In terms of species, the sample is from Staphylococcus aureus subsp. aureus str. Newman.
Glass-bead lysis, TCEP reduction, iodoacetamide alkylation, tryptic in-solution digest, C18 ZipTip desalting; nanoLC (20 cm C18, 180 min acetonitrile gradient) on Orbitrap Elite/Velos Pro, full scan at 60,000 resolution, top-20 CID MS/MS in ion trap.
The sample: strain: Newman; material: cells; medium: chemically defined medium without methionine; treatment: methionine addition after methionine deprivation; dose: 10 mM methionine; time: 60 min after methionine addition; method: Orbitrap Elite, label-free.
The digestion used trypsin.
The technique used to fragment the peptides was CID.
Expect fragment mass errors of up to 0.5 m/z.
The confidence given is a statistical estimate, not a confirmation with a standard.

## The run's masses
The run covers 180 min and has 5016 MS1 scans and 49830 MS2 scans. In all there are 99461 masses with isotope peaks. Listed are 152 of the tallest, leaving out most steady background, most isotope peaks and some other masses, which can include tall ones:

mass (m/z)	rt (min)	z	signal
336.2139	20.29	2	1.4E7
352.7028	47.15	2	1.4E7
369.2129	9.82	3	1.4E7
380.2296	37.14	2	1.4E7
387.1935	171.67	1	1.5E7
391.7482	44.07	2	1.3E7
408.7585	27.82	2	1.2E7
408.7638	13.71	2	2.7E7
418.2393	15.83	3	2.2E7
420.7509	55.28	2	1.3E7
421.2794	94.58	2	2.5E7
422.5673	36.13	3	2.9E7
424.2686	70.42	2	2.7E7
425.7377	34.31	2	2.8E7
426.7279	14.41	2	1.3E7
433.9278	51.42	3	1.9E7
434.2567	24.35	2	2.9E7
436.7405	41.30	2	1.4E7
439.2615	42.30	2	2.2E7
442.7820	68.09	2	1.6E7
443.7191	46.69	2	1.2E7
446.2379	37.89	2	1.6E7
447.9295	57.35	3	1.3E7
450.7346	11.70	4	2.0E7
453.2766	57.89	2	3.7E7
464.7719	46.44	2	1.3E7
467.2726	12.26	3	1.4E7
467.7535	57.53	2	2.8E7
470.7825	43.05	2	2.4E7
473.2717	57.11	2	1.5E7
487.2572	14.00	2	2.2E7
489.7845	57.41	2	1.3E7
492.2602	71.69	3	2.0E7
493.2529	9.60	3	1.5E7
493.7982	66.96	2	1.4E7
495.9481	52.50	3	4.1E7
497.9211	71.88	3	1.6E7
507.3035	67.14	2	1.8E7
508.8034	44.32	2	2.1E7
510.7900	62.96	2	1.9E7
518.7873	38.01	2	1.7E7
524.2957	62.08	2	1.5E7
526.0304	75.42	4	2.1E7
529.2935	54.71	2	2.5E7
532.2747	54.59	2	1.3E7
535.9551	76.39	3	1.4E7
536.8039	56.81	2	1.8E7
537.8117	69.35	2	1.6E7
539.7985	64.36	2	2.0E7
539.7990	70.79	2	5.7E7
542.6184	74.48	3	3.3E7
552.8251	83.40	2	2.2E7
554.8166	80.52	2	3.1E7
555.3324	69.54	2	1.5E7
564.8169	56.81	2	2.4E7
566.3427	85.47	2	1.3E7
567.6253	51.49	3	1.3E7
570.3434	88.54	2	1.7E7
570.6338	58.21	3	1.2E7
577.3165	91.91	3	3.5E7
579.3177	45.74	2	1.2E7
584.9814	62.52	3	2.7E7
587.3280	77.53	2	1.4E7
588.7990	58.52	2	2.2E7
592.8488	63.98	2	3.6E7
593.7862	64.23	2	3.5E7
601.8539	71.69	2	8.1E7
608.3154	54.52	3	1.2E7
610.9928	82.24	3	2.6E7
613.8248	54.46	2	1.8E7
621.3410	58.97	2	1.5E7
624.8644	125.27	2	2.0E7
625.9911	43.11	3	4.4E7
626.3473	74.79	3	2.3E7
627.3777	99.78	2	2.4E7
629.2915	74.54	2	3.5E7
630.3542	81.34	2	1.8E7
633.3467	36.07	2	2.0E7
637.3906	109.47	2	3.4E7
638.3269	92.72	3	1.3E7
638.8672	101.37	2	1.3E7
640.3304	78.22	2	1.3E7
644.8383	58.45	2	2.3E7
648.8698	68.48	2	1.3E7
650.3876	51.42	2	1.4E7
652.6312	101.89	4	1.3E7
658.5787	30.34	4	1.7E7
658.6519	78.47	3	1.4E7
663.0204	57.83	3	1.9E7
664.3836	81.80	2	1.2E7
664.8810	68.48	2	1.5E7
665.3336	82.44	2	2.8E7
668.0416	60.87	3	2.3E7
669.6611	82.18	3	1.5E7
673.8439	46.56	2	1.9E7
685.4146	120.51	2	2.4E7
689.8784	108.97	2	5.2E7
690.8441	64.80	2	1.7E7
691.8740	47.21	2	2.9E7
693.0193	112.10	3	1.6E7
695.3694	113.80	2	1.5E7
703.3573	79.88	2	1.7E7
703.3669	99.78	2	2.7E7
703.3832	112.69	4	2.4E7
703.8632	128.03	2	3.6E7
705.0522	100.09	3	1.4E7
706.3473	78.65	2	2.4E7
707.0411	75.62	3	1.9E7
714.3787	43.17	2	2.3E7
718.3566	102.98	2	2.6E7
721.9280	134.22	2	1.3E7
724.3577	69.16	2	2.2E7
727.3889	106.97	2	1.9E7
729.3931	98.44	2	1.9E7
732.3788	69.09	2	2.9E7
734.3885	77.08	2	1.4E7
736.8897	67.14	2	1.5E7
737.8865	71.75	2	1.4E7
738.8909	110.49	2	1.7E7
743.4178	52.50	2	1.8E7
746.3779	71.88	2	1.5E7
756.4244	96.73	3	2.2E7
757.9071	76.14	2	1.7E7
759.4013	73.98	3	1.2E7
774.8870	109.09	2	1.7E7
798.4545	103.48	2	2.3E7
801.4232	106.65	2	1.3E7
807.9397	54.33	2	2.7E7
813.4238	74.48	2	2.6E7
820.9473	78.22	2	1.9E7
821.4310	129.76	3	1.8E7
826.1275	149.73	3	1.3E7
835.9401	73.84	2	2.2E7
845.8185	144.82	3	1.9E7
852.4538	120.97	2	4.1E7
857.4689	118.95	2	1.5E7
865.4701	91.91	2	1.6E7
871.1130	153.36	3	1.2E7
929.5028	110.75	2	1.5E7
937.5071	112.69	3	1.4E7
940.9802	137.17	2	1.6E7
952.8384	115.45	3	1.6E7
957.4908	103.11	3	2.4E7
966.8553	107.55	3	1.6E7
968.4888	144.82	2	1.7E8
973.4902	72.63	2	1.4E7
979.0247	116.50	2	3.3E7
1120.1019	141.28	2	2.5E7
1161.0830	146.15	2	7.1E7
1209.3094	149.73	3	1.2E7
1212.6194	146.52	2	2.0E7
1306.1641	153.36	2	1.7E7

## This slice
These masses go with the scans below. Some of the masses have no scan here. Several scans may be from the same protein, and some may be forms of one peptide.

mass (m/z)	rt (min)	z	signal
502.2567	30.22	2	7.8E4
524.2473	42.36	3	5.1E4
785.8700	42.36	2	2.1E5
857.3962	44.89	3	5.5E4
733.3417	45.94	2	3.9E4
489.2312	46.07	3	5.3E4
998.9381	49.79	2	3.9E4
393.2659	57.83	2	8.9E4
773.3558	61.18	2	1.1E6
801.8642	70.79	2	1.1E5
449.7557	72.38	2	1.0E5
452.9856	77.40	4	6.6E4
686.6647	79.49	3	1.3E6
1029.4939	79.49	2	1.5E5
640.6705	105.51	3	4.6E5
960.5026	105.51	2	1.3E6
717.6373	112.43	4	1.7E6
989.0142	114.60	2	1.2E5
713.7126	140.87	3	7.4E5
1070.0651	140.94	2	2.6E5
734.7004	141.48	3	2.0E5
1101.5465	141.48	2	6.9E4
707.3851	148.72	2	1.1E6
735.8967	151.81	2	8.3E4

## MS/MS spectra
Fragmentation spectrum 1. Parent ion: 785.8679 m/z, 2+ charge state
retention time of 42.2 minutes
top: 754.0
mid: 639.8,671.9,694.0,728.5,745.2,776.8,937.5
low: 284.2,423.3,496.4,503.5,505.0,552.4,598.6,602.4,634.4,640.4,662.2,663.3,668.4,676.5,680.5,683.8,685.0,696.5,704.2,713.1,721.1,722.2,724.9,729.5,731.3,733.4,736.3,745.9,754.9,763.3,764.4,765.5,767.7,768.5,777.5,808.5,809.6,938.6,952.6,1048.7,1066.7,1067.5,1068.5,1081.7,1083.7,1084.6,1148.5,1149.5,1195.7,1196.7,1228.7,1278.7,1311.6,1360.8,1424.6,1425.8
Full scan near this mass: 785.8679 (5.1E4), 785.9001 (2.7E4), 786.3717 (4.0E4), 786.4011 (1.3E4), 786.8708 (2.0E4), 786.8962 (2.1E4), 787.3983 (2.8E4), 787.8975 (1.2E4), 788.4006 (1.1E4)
Sequence: DIM[+15.9949]EEEKQEYLK (confidence 99%)
From: Dephospho-CoA kinase (coaE, P63830)
Peak annotations:
423.3 y3
552.4 y4
680.5 y5
808.5 y6
937.5 y7
1066.7 y8
1195.7 y9
671.9 y10^2
728.5 y11^2
763.3 b6
1148.5 b9
1311.6 b10
1424.6 b11
1048.7 y8-H2O
776.8 prec-H2O^2
764.4 b6+i
809.6 y6+i
938.6 y7+i
1067.5 y8+i
1149.5 b9+i
1196.7 y9+i

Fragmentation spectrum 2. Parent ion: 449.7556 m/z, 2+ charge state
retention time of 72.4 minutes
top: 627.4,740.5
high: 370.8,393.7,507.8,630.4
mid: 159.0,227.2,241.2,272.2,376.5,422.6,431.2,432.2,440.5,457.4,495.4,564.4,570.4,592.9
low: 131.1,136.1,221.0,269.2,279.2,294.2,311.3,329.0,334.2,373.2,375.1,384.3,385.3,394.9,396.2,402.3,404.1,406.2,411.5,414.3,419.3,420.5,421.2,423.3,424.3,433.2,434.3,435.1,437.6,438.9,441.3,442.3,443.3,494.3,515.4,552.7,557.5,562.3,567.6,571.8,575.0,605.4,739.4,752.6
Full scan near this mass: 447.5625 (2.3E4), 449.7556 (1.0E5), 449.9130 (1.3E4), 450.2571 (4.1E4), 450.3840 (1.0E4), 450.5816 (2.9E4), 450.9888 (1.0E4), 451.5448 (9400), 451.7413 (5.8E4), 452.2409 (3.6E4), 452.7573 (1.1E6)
Sequence: SALGIYFK (confidence 70%)
Peak annotations:
294.2 y2
457.4 y3
570.4 y4
627.4 y5
740.5 y6
370.8 y6^2
159.0 b2
272.2 b3
442.3 b5
605.4 b6
752.6 b7
311.3 b4-H2O
424.3 b5-H2O
131.1 a2
136.1 immonium Y

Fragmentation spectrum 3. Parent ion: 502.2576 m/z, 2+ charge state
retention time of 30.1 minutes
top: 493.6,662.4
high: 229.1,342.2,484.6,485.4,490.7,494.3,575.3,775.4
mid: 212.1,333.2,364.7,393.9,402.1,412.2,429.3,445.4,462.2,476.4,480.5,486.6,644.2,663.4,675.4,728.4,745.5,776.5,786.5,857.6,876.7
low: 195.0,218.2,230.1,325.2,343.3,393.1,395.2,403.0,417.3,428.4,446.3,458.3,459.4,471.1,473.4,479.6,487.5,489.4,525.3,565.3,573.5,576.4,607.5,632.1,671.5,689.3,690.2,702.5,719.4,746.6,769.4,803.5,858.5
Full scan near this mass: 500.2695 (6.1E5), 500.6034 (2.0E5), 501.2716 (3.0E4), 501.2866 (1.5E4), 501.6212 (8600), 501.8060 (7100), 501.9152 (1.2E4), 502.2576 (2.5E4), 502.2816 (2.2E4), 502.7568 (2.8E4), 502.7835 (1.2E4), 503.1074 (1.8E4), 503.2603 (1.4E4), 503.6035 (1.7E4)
Sequence: NNLSLEDAK (confidence 99%)
From: Dephospho-CoA kinase (coaE, P63830)
Peak annotations:
218.2 y2
333.2 y3
462.2 y4
575.3 y5
662.4 y6
775.4 y7
445.4 y8^2
229.1 b2
342.2 b3
429.3 b4
671.5 b6
786.5 b7
857.6 b8
212.1 b2-NH3
325.2 b3-NH3
412.2 b4-NH3
525.3 b5-NH3
769.4 b7-NH3
493.6 prec-H2O^2
576.4 y5+i
663.4 y6+i
776.5 y7+i

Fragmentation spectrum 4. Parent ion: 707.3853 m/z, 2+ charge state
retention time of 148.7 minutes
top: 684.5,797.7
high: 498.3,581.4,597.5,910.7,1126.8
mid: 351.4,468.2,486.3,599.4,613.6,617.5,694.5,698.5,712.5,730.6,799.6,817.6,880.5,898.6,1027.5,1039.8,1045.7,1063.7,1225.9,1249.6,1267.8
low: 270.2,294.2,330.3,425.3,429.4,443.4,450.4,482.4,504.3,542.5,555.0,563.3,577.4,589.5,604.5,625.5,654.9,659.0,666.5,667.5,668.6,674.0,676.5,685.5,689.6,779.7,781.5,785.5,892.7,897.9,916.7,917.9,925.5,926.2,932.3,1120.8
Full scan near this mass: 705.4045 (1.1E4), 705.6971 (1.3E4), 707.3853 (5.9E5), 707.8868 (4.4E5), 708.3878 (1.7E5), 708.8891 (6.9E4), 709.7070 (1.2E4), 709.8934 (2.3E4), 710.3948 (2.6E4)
Sequence: STVSELLSVFGFK (confidence 99%)
From: Dephospho-CoA kinase (coaE, P63830)
Peak annotations:
351.4 y3
498.3 y4
597.5 y5
684.5 y6
797.7 y7
910.7 y8
1039.8 y9
1126.8 y10
1225.9 y11
613.6 y11^2
504.3 b5
617.5 b6
730.6 b7
817.6 b8
916.7 b9
1063.7 b10
1120.8 b11
1267.8 b12
666.5 y6-H2O
779.7 y7-H2O
892.7 y8-H2O
270.2 b3-H2O
486.3 b5-H2O
599.4 b6-H2O
712.5 b7-H2O
799.6 b8-H2O
898.6 b9-H2O
1045.7 b10-H2O
589.5 a6
698.5 prec-H2O^2
685.5 y6+i

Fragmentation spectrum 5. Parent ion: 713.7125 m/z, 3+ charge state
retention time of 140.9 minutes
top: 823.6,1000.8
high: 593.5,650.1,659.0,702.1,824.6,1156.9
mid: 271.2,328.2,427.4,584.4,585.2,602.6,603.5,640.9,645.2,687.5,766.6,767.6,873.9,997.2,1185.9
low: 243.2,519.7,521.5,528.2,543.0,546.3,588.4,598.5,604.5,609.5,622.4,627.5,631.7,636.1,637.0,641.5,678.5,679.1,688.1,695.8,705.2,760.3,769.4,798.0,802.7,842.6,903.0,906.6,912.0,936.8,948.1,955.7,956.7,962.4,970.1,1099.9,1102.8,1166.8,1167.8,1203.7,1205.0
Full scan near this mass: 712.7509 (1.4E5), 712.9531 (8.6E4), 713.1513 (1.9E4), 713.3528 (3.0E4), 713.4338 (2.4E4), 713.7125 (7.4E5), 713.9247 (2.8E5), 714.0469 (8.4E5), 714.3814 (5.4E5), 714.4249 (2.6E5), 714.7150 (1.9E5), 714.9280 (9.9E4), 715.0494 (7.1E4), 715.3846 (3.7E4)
Sequence: ESTDIDKAIETLGYPFIVK (confidence 99%)
From: N5-carboxyaminoimidazole ribonucleotide synthase (purK, Q99V32)
Peak annotations:
766.6 y6
823.6 y7
936.8 y8
1166.8 y10
640.9 y11^2
962.4 y17^2
546.3 b5
1102.8 b10
1203.7 b11
602.6 b11^2
659.0 b12^2
687.5 b13^2
593.5 b11-H2O^2
650.1 b12-H2O^2
767.6 y6+i
824.6 y7+i

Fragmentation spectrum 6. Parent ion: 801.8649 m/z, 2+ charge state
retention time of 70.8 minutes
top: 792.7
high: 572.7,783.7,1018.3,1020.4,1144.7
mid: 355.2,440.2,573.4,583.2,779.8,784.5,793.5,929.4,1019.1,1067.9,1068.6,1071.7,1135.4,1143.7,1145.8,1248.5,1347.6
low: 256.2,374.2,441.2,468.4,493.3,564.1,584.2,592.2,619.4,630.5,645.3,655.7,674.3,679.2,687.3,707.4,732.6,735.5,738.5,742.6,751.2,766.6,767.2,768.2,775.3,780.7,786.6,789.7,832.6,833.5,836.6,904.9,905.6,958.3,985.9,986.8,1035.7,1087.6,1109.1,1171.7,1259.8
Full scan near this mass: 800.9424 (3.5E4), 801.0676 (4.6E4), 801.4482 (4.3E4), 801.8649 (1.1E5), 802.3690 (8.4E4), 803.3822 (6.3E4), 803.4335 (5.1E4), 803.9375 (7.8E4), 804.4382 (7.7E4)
Sequence: [+57.0215]-VVVLDPSEDC[+57.0215]PC[+57.0215]R (confidence 70%)
From: N5-carboxyaminoimidazole ribonucleotide synthase (purK, Q99V32), if the peptide is right
Peak annotations:
592.2 y4
707.4 y5
1020.4 y8
1135.4 y9
1248.5 y10
1347.6 y11
674.3 y11^2
256.2 b2
355.2 b3
468.4 b4
583.2 b5
1171.7 b10
792.7 prec-H2O^2
584.2 b5+i

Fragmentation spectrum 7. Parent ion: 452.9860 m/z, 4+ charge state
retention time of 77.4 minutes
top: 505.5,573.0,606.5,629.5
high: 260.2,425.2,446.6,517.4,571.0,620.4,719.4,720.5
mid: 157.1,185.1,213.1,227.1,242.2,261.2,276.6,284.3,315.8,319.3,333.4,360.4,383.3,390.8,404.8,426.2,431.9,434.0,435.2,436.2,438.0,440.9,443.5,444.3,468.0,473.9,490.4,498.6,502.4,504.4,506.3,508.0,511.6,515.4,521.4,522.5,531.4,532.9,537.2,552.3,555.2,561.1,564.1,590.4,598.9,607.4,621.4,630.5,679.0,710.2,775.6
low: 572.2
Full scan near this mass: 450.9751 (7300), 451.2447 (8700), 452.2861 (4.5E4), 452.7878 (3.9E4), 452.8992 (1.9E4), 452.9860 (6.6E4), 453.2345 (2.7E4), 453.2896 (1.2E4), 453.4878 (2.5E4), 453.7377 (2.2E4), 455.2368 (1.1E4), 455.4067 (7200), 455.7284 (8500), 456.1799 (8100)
Sequence: M[+15.9949]AD[-18.0106]HVIDNLGDKLELK (confidence 70%); or MAD[-18.0106]H[+15.9949]VIDNLGDKLELK (confidence 10%)
From: Dephospho-CoA kinase (coaE, P63830)
Peak annotations (best match):
260.2 y2
502.4 y4
515.4 y9^2
573.0 y10^2
629.5 y11^2
679.0 y12^2
227.1 b4^2
552.3 b5
276.6 b5^2
333.4 b6^2
390.8 b7^2
504.4 b9^2
532.9 b10^2
590.4 b11^2
775.6 b14^2
517.4 b14^3
242.2 y2-H2O
435.2 b4-H2O
436.2 b4-H2O+i

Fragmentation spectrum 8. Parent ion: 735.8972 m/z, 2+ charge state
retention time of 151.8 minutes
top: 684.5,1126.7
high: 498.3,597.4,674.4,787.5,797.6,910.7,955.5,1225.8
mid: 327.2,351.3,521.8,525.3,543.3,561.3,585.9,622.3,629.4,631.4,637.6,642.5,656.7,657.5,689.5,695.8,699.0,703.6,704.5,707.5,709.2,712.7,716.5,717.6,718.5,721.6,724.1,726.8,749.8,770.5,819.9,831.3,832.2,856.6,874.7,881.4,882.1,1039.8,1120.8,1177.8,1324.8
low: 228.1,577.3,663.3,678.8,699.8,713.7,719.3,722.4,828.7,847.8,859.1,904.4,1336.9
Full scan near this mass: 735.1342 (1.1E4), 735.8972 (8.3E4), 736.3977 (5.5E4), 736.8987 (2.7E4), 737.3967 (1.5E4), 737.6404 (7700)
Against scan 4, the neutral mass is about 57.02 Da heavier. Recurring here: scan 4's y4, y5, y6, y7, y8, y9, y10 and y11. Shifted by that mass: scan 4's b5 to 561.3, b6 to 674.4, b7 to 787.5, b8 to 874.7, b10 to 1120.8.
Sequence: [+57.0215]-STVSELLSVFGFK (confidence 70%)
From: Dephospho-CoA kinase (coaE, P63830), if the peptide is right
Peak annotations:
351.3 y3
498.3 y4
597.4 y5
684.5 y6
797.6 y7
910.7 y8
1039.8 y9
1126.7 y10
1225.8 y11
561.3 b5
674.4 b6
787.5 b7
874.7 b8
1120.8 b10
1177.8 b11
1324.8 b12
228.1 b2-H2O
327.2 b3-H2O
543.3 b5-H2O
856.6 b8-H2O
955.5 b9-H2O
726.8 prec-H2O^2

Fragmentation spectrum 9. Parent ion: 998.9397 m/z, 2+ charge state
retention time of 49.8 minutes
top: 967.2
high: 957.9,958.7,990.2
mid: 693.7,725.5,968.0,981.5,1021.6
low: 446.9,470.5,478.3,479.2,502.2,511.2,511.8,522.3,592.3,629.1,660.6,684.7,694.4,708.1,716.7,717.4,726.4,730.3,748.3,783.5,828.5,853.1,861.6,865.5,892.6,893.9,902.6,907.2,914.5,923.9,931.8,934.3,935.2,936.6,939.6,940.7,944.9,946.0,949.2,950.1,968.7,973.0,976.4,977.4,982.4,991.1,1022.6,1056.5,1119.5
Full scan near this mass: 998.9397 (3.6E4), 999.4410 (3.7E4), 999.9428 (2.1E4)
Sequence: EVFGDEAIDENGEM[+15.9949]NRR (confidence 99%)
From: Dephospho-CoA kinase (coaE, P63830)
Peak annotations:
1021.6 y8
511.2 y8^2
725.5 y12^2
748.3 b7
861.6 b8
976.4 b9
990.2 prec-H2O^2
1022.6 y8+i

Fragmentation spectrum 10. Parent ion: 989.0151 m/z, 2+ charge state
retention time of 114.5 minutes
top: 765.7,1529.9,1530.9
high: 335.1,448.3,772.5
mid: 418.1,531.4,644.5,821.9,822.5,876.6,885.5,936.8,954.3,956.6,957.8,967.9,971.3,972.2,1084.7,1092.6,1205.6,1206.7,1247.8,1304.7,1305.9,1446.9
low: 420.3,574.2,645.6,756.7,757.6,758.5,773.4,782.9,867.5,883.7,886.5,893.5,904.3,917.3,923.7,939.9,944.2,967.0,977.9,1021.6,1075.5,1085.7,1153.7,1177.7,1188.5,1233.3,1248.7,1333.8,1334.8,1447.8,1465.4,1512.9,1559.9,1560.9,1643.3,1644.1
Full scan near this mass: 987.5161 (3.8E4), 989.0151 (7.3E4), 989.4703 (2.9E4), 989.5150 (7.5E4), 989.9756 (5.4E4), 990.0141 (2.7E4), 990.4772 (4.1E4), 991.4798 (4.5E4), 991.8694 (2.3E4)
Sequence: [+57.0215]-YNIPQGYQAIQLLQDR (confidence 70%)
From: N5-carboxyaminoimidazole ribonucleotide synthase (purK, Q99V32), if the peptide is right
Peak annotations:
418.1 y3
531.4 y4
644.5 y5
772.5 y6
885.5 y7
956.6 y8
1084.7 y9
1247.8 y10
1304.7 y11
1529.9 y13
765.7 y13^2
821.9 y14^2
335.1 b2
448.3 b3
893.5 b7
1021.6 b8
1092.6 b9
1205.6 b10
1333.8 b11
1446.9 b12
1559.9 b13
867.5 y7-H2O
1512.9 y13-NH3
876.6 b7-NH3
1075.5 b9-NH3
1188.5 b10-NH3
420.3 a3
1177.7 a10
645.6 y5+i
773.4 y6+i
886.5 y7+i
957.8 y8+i
1085.7 y9+i
1206.7 b10+i
1248.7 y10+i
1334.8 b11+i
1447.8 b12+i
1530.9 y13+i
1560.9 b13+i

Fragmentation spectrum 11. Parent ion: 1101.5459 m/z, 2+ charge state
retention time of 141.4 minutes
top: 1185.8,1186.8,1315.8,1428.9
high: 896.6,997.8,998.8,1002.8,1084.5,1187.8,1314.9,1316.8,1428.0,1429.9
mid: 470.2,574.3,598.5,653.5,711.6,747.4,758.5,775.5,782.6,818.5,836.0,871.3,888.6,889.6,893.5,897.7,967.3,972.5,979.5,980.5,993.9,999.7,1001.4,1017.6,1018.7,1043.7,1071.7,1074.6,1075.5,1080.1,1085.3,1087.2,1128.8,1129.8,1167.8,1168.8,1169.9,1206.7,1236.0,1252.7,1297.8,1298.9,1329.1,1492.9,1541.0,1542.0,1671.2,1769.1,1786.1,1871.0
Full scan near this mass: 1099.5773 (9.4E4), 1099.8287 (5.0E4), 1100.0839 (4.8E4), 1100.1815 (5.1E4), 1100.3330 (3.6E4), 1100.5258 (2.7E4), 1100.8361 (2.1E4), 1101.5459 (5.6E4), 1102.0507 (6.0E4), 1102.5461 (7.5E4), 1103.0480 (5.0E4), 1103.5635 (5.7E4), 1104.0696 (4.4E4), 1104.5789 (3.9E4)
Sequence: AQAFDEILEGMTNAIQHSVK (confidence 99%)
From: Uncharacterized protein (NWMN_1905, A0A0H3K9J7)
Peak annotations:
470.2 y4
598.5 y5
711.6 y6
782.6 y7
896.6 y8
997.8 y9
1128.8 y10
1185.8 y11
1314.9 y12
1428.0 y13
1541.0 y14
775.5 b7
888.6 b8
1017.6 b9
1074.6 b10
1167.8 y11-H2O
1168.8 y11-NH3
1297.8 y12-NH3
758.5 b7-NH3
747.4 a7
1129.8 y10+i
1169.9 y11-NH3+i
1298.9 y12-NH3+i

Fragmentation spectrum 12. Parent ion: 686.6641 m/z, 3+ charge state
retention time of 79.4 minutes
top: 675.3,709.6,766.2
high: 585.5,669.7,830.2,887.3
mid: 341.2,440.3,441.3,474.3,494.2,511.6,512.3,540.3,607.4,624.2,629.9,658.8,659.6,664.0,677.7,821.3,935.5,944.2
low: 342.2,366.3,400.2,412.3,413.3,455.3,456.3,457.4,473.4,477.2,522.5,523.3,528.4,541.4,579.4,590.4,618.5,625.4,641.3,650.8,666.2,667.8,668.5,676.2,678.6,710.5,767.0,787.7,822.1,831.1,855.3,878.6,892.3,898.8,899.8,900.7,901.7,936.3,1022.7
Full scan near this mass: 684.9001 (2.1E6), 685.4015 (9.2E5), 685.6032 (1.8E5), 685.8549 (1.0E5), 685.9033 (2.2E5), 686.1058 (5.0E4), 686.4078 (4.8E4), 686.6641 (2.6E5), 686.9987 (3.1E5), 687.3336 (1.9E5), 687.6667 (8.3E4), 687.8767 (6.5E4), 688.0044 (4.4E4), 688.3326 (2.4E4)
Sequence: GNNNQITFFPLQENEHR (confidence 99%)
From: N5-carboxyaminoimidazole ribonucleotide synthase (purK, Q99V32)
Peak annotations:
441.3 y3
511.6 y8^2
585.5 y9^2
658.8 y10^2
709.6 y11^2
766.2 y12^2
830.2 y13^2
887.3 y14^2
944.2 y15^2
629.9 y15^3
400.2 b4
641.3 b6
624.2 b6-NH3 or b11^2

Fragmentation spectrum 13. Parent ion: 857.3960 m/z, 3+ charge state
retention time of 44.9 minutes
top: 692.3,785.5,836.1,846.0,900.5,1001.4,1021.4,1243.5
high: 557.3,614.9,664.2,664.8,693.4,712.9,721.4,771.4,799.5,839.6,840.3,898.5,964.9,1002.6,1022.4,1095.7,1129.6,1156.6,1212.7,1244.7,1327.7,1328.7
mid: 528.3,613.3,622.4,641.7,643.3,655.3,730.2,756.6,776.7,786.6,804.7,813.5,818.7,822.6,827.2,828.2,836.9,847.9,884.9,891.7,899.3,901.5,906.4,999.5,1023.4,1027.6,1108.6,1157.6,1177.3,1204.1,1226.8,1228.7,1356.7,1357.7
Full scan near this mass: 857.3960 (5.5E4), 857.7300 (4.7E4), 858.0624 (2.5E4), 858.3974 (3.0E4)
Sequence: KMGHMTVLTNDVNQTEQDM[+15.9949]YAK (confidence 99%)
From: N5-carboxyaminoimidazole ribonucleotide synthase (purK, Q99V32)
Peak annotations:
528.3 y4
643.3 y5
771.4 y6
1001.4 y8
1129.6 y9
1243.5 y10
622.4 y10^2
898.5 b8
999.5 b9
1228.7 b11
614.9 b11^2
1327.7 b12
664.2 b12^2
721.4 b13^2
836.1 b15^2
1177.3 b20^2
1212.7 b21^2
891.7 b16-H2O^2
557.3 b10^2 or a5
785.5 b7 or b14^2
900.5 y7 or b16^2
1095.7 b19^2 or b10-H2O
899.3 b8+i
1002.6 y8+i
1244.7 y10+i
1328.7 b12+i

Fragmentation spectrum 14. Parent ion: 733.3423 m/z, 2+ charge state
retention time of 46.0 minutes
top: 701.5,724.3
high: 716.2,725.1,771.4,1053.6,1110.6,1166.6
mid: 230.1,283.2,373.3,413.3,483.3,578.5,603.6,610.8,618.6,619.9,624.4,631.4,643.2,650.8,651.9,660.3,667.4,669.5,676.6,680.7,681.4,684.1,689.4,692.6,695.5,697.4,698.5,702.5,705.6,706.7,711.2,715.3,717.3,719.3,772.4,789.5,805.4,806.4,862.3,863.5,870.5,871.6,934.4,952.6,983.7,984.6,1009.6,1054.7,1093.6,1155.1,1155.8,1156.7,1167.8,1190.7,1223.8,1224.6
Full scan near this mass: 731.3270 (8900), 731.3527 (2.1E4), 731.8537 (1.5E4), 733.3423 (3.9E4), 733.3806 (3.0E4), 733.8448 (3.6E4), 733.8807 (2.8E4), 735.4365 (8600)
Sequence: YM[+15.9949]GDLVFNHPEK (confidence 99%)
From: Dephospho-CoA kinase (coaE, P63830)
Peak annotations:
373.3 y3
624.4 y5
771.4 y6
870.5 y7
983.7 y8
1155.8 y10
483.3 b4
695.5 b6
1093.6 b9
1190.7 b10
283.2 a2
724.3 prec-H2O^2
772.4 y6+i
871.6 y7+i
984.6 y8+i
1156.7 y10+i

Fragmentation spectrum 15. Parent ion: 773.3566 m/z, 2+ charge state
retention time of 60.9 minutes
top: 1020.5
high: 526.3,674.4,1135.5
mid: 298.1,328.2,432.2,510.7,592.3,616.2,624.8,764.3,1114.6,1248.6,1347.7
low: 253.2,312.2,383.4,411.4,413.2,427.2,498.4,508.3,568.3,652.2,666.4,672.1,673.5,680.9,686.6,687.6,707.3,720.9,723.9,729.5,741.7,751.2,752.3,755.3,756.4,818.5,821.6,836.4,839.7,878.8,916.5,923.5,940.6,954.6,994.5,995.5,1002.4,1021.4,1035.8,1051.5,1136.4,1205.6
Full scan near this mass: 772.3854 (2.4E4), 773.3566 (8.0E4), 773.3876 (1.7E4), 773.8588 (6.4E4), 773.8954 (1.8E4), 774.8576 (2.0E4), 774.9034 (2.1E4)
Sequence: VVVLDPSEDC[+57.0215]PC[+57.0215]R (confidence 99%)
From: N5-carboxyaminoimidazole ribonucleotide synthase (purK, Q99V32)
Peak annotations:
432.2 y3
592.3 y4
707.3 y5
836.4 y6
923.5 y7
1020.5 y8
510.7 y8^2
1135.5 y9
568.3 y9^2
1248.6 y10
624.8 y10^2
1347.7 y11
674.4 y11^2
723.9 y12^2
298.1 b3
411.4 b4
526.3 b5
839.7 b8
954.6 b9
1114.6 b10
383.4 a4
498.4 a5
1021.4 y8+i
1136.4 y9+i

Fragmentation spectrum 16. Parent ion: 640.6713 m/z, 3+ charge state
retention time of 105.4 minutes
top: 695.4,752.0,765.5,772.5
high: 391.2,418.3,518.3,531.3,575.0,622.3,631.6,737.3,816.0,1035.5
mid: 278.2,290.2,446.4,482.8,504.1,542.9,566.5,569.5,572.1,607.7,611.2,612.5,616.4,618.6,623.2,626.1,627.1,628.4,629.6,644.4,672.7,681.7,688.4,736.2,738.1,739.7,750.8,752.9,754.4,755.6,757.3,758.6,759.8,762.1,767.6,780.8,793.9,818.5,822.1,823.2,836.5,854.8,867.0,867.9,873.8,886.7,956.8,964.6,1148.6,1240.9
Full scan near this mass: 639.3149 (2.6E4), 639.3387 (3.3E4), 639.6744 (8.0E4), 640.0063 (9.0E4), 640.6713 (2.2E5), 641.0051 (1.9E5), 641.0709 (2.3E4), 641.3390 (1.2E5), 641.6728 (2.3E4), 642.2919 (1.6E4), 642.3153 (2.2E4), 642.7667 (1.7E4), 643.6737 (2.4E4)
Sequence: YNIPQGYQAIQLLQDR (confidence 99%)
From: N5-carboxyaminoimidazole ribonucleotide synthase (purK, Q99V32)
Peak annotations:
290.2 y2
418.3 y3
531.3 y4
644.4 y5
772.5 y6
542.9 y9^2
765.5 y13^2
822.1 y14^2
278.2 b2
391.2 b3
616.4 b5
836.5 b7
964.6 b8
482.8 b8^2
1035.5 b9
518.3 b9^2
1148.6 b10
575.0 b10^2
695.4 b12^2
752.0 b13^2
816.0 b14^2
873.8 b15^2
754.4 y6-H2O

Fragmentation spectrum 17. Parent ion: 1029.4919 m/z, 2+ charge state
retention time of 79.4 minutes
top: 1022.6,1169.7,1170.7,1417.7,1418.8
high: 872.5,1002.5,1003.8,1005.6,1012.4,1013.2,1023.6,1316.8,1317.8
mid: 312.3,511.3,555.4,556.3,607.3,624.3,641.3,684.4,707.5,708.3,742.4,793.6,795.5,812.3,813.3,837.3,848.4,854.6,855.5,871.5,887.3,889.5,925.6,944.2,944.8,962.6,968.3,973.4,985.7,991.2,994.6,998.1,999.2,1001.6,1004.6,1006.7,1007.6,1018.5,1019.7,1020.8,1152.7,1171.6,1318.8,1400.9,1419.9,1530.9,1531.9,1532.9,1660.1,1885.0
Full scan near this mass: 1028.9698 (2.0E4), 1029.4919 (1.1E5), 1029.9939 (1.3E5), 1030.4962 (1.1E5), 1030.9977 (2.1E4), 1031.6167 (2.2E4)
Same neutral mass as scan 12, in a different charge state and at about the same time. Shared peaks include that scan's b6, y14^2 and y15^2.
Sequence: GNNNQITFFPLQENEHR (confidence 99%)
From: N5-carboxyaminoimidazole ribonucleotide synthase (purK, Q99V32)
Peak annotations:
312.3 y2
555.4 y4
684.4 y5
925.6 y7
1022.6 y8
1169.7 y9
1316.8 y10
1417.7 y11
1530.9 y12
887.3 y14^2
944.2 y15^2
641.3 b6
742.4 b7
889.5 b8
795.5 y6-NH3
1005.6 y8-NH3
1152.7 y9-NH3
1400.9 y11-NH3
511.3 b5-NH3
624.3 b6-NH3
871.5 b8-H2O
872.5 b8-NH3
1018.5 b9-H2O
1020.8 prec-H2O^2
1006.7 y8-NH3+i
1023.6 y8+i
1170.7 y9+i
1317.8 y10+i
1418.8 y11+i
1531.9 y12+i

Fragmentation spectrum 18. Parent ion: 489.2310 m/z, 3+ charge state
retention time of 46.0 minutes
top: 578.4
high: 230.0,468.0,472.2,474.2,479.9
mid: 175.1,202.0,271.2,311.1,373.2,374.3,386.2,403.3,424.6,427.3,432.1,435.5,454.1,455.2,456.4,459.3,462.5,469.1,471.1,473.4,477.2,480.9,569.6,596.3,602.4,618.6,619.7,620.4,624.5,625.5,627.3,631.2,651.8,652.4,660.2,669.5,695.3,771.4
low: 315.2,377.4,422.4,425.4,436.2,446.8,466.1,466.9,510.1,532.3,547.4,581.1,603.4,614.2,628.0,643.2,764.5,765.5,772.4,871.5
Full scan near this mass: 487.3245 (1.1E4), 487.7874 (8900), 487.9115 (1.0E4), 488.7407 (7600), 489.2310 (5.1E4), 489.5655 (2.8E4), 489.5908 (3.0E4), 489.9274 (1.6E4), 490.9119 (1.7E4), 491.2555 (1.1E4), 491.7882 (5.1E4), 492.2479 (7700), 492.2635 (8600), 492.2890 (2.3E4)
The same neutral mass as scan 14, at another charge and at about the same time. Recurring here: that scan's b6, y3, y5 and y6.
Sequence: YM[+15.9949]GDLVFNHPEK (confidence 99%)
From: Dephospho-CoA kinase (coaE, P63830)
Peak annotations:
373.2 y3
624.5 y5
771.4 y6
578.4 y10^2
311.1 b2
596.3 b5
695.3 b6
547.4 b9^2
660.2 b11^2
386.2 y6^2 or y10^3
772.4 y6+i

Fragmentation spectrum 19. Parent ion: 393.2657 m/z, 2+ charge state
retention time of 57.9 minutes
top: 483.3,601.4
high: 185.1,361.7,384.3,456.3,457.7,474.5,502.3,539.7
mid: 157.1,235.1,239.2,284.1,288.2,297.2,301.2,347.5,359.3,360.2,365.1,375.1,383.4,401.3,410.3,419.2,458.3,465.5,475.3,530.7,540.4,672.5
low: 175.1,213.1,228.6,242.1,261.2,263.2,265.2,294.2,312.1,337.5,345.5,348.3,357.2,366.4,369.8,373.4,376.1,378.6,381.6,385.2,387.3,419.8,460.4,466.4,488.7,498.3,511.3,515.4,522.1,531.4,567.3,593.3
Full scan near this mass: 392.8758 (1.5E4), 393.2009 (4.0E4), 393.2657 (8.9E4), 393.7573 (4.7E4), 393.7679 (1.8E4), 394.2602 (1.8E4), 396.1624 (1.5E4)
Sequence: IAVTLIR (confidence 99%)
From: Uncharacterized protein (NWMN_0660, A0A0H3K7F8)
Peak annotations:
175.1 y1
288.2 y2
401.3 y3
502.3 y4
601.4 y5
672.5 y6
185.1 b2
284.1 b3
498.3 b5
157.1 a2 or y1-H2O

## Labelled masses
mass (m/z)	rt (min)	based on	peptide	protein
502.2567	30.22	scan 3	NNLSLEDAK	coaE
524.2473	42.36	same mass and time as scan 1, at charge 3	DIM[+15.9949]EEEKQEYLK	coaE
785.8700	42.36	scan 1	DIM[+15.9949]EEEKQEYLK	coaE
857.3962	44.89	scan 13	KMGHMTVLTNDVNQTEQDM[+15.9949]YAK	purK
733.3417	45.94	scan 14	YM[+15.9949]GDLVFNHPEK	coaE
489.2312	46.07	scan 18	YM[+15.9949]GDLVFNHPEK	coaE
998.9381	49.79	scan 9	EVFGDEAIDENGEM[+15.9949]NRR	coaE
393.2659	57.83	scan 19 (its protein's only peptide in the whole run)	IAVTLIR	Uncharacterized protein (A0A0H3K7F8) (rests on one peptide)
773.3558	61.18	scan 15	VVVLDPSEDC[+57.0215]PC[+57.0215]R	purK
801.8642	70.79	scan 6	[+57.0215]-VVVLDPSEDC[+57.0215]PC[+57.0215]R (uncertain)	purK, if the peptide is right
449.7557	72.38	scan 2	SALGIYFK (uncertain)	-
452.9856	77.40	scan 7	M[+15.9949]AD[-18.0106]HVIDNLGDKLELK (site uncertain)	coaE
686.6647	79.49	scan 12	GNNNQITFFPLQENEHR	purK
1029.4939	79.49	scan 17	GNNNQITFFPLQENEHR	purK
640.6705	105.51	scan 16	YNIPQGYQAIQLLQDR	purK
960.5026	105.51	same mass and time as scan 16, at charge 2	YNIPQGYQAIQLLQDR	purK
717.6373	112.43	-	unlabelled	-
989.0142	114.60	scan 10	[+57.0215]-YNIPQGYQAIQLLQDR (uncertain)	purK, if the peptide is right
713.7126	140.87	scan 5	ESTDIDKAIETLGYPFIVK	purK
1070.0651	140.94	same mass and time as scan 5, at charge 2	ESTDIDKAIETLGYPFIVK	purK
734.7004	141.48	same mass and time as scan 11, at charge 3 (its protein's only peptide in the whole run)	AQAFDEILEGMTNAIQHSVK	Uncharacterized protein (A0A0H3K9J7) (rests on one peptide)
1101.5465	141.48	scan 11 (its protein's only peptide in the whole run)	AQAFDEILEGMTNAIQHSVK	Uncharacterized protein (A0A0H3K9J7) (rests on one peptide)
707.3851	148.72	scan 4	STVSELLSVFGFK	coaE
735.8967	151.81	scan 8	[+57.0215]-STVSELLSVFGFK (uncertain)	coaE, if the peptide is right

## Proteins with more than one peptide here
- Scans 1, 3, 4, 7, 9, 14 and 18: 6 peptides of Dephospho-CoA kinase (coaE, P63830). These scans cover residues 16-28, 52-80, 94-105, 147-155 and 170-185 of its 207 residues. Scan 8 may belong here too.
- Scans 5, 12, 13, 15, 16 and 17: 5 peptides of N5-carboxyaminoimidazole ribonucleotide synthase (purK, Q99V32). These scans cover residues 35-47, 93-108, 130-148, 199-215 and 348-369 of its 374 residues. Scans 6 and 10 may belong here too.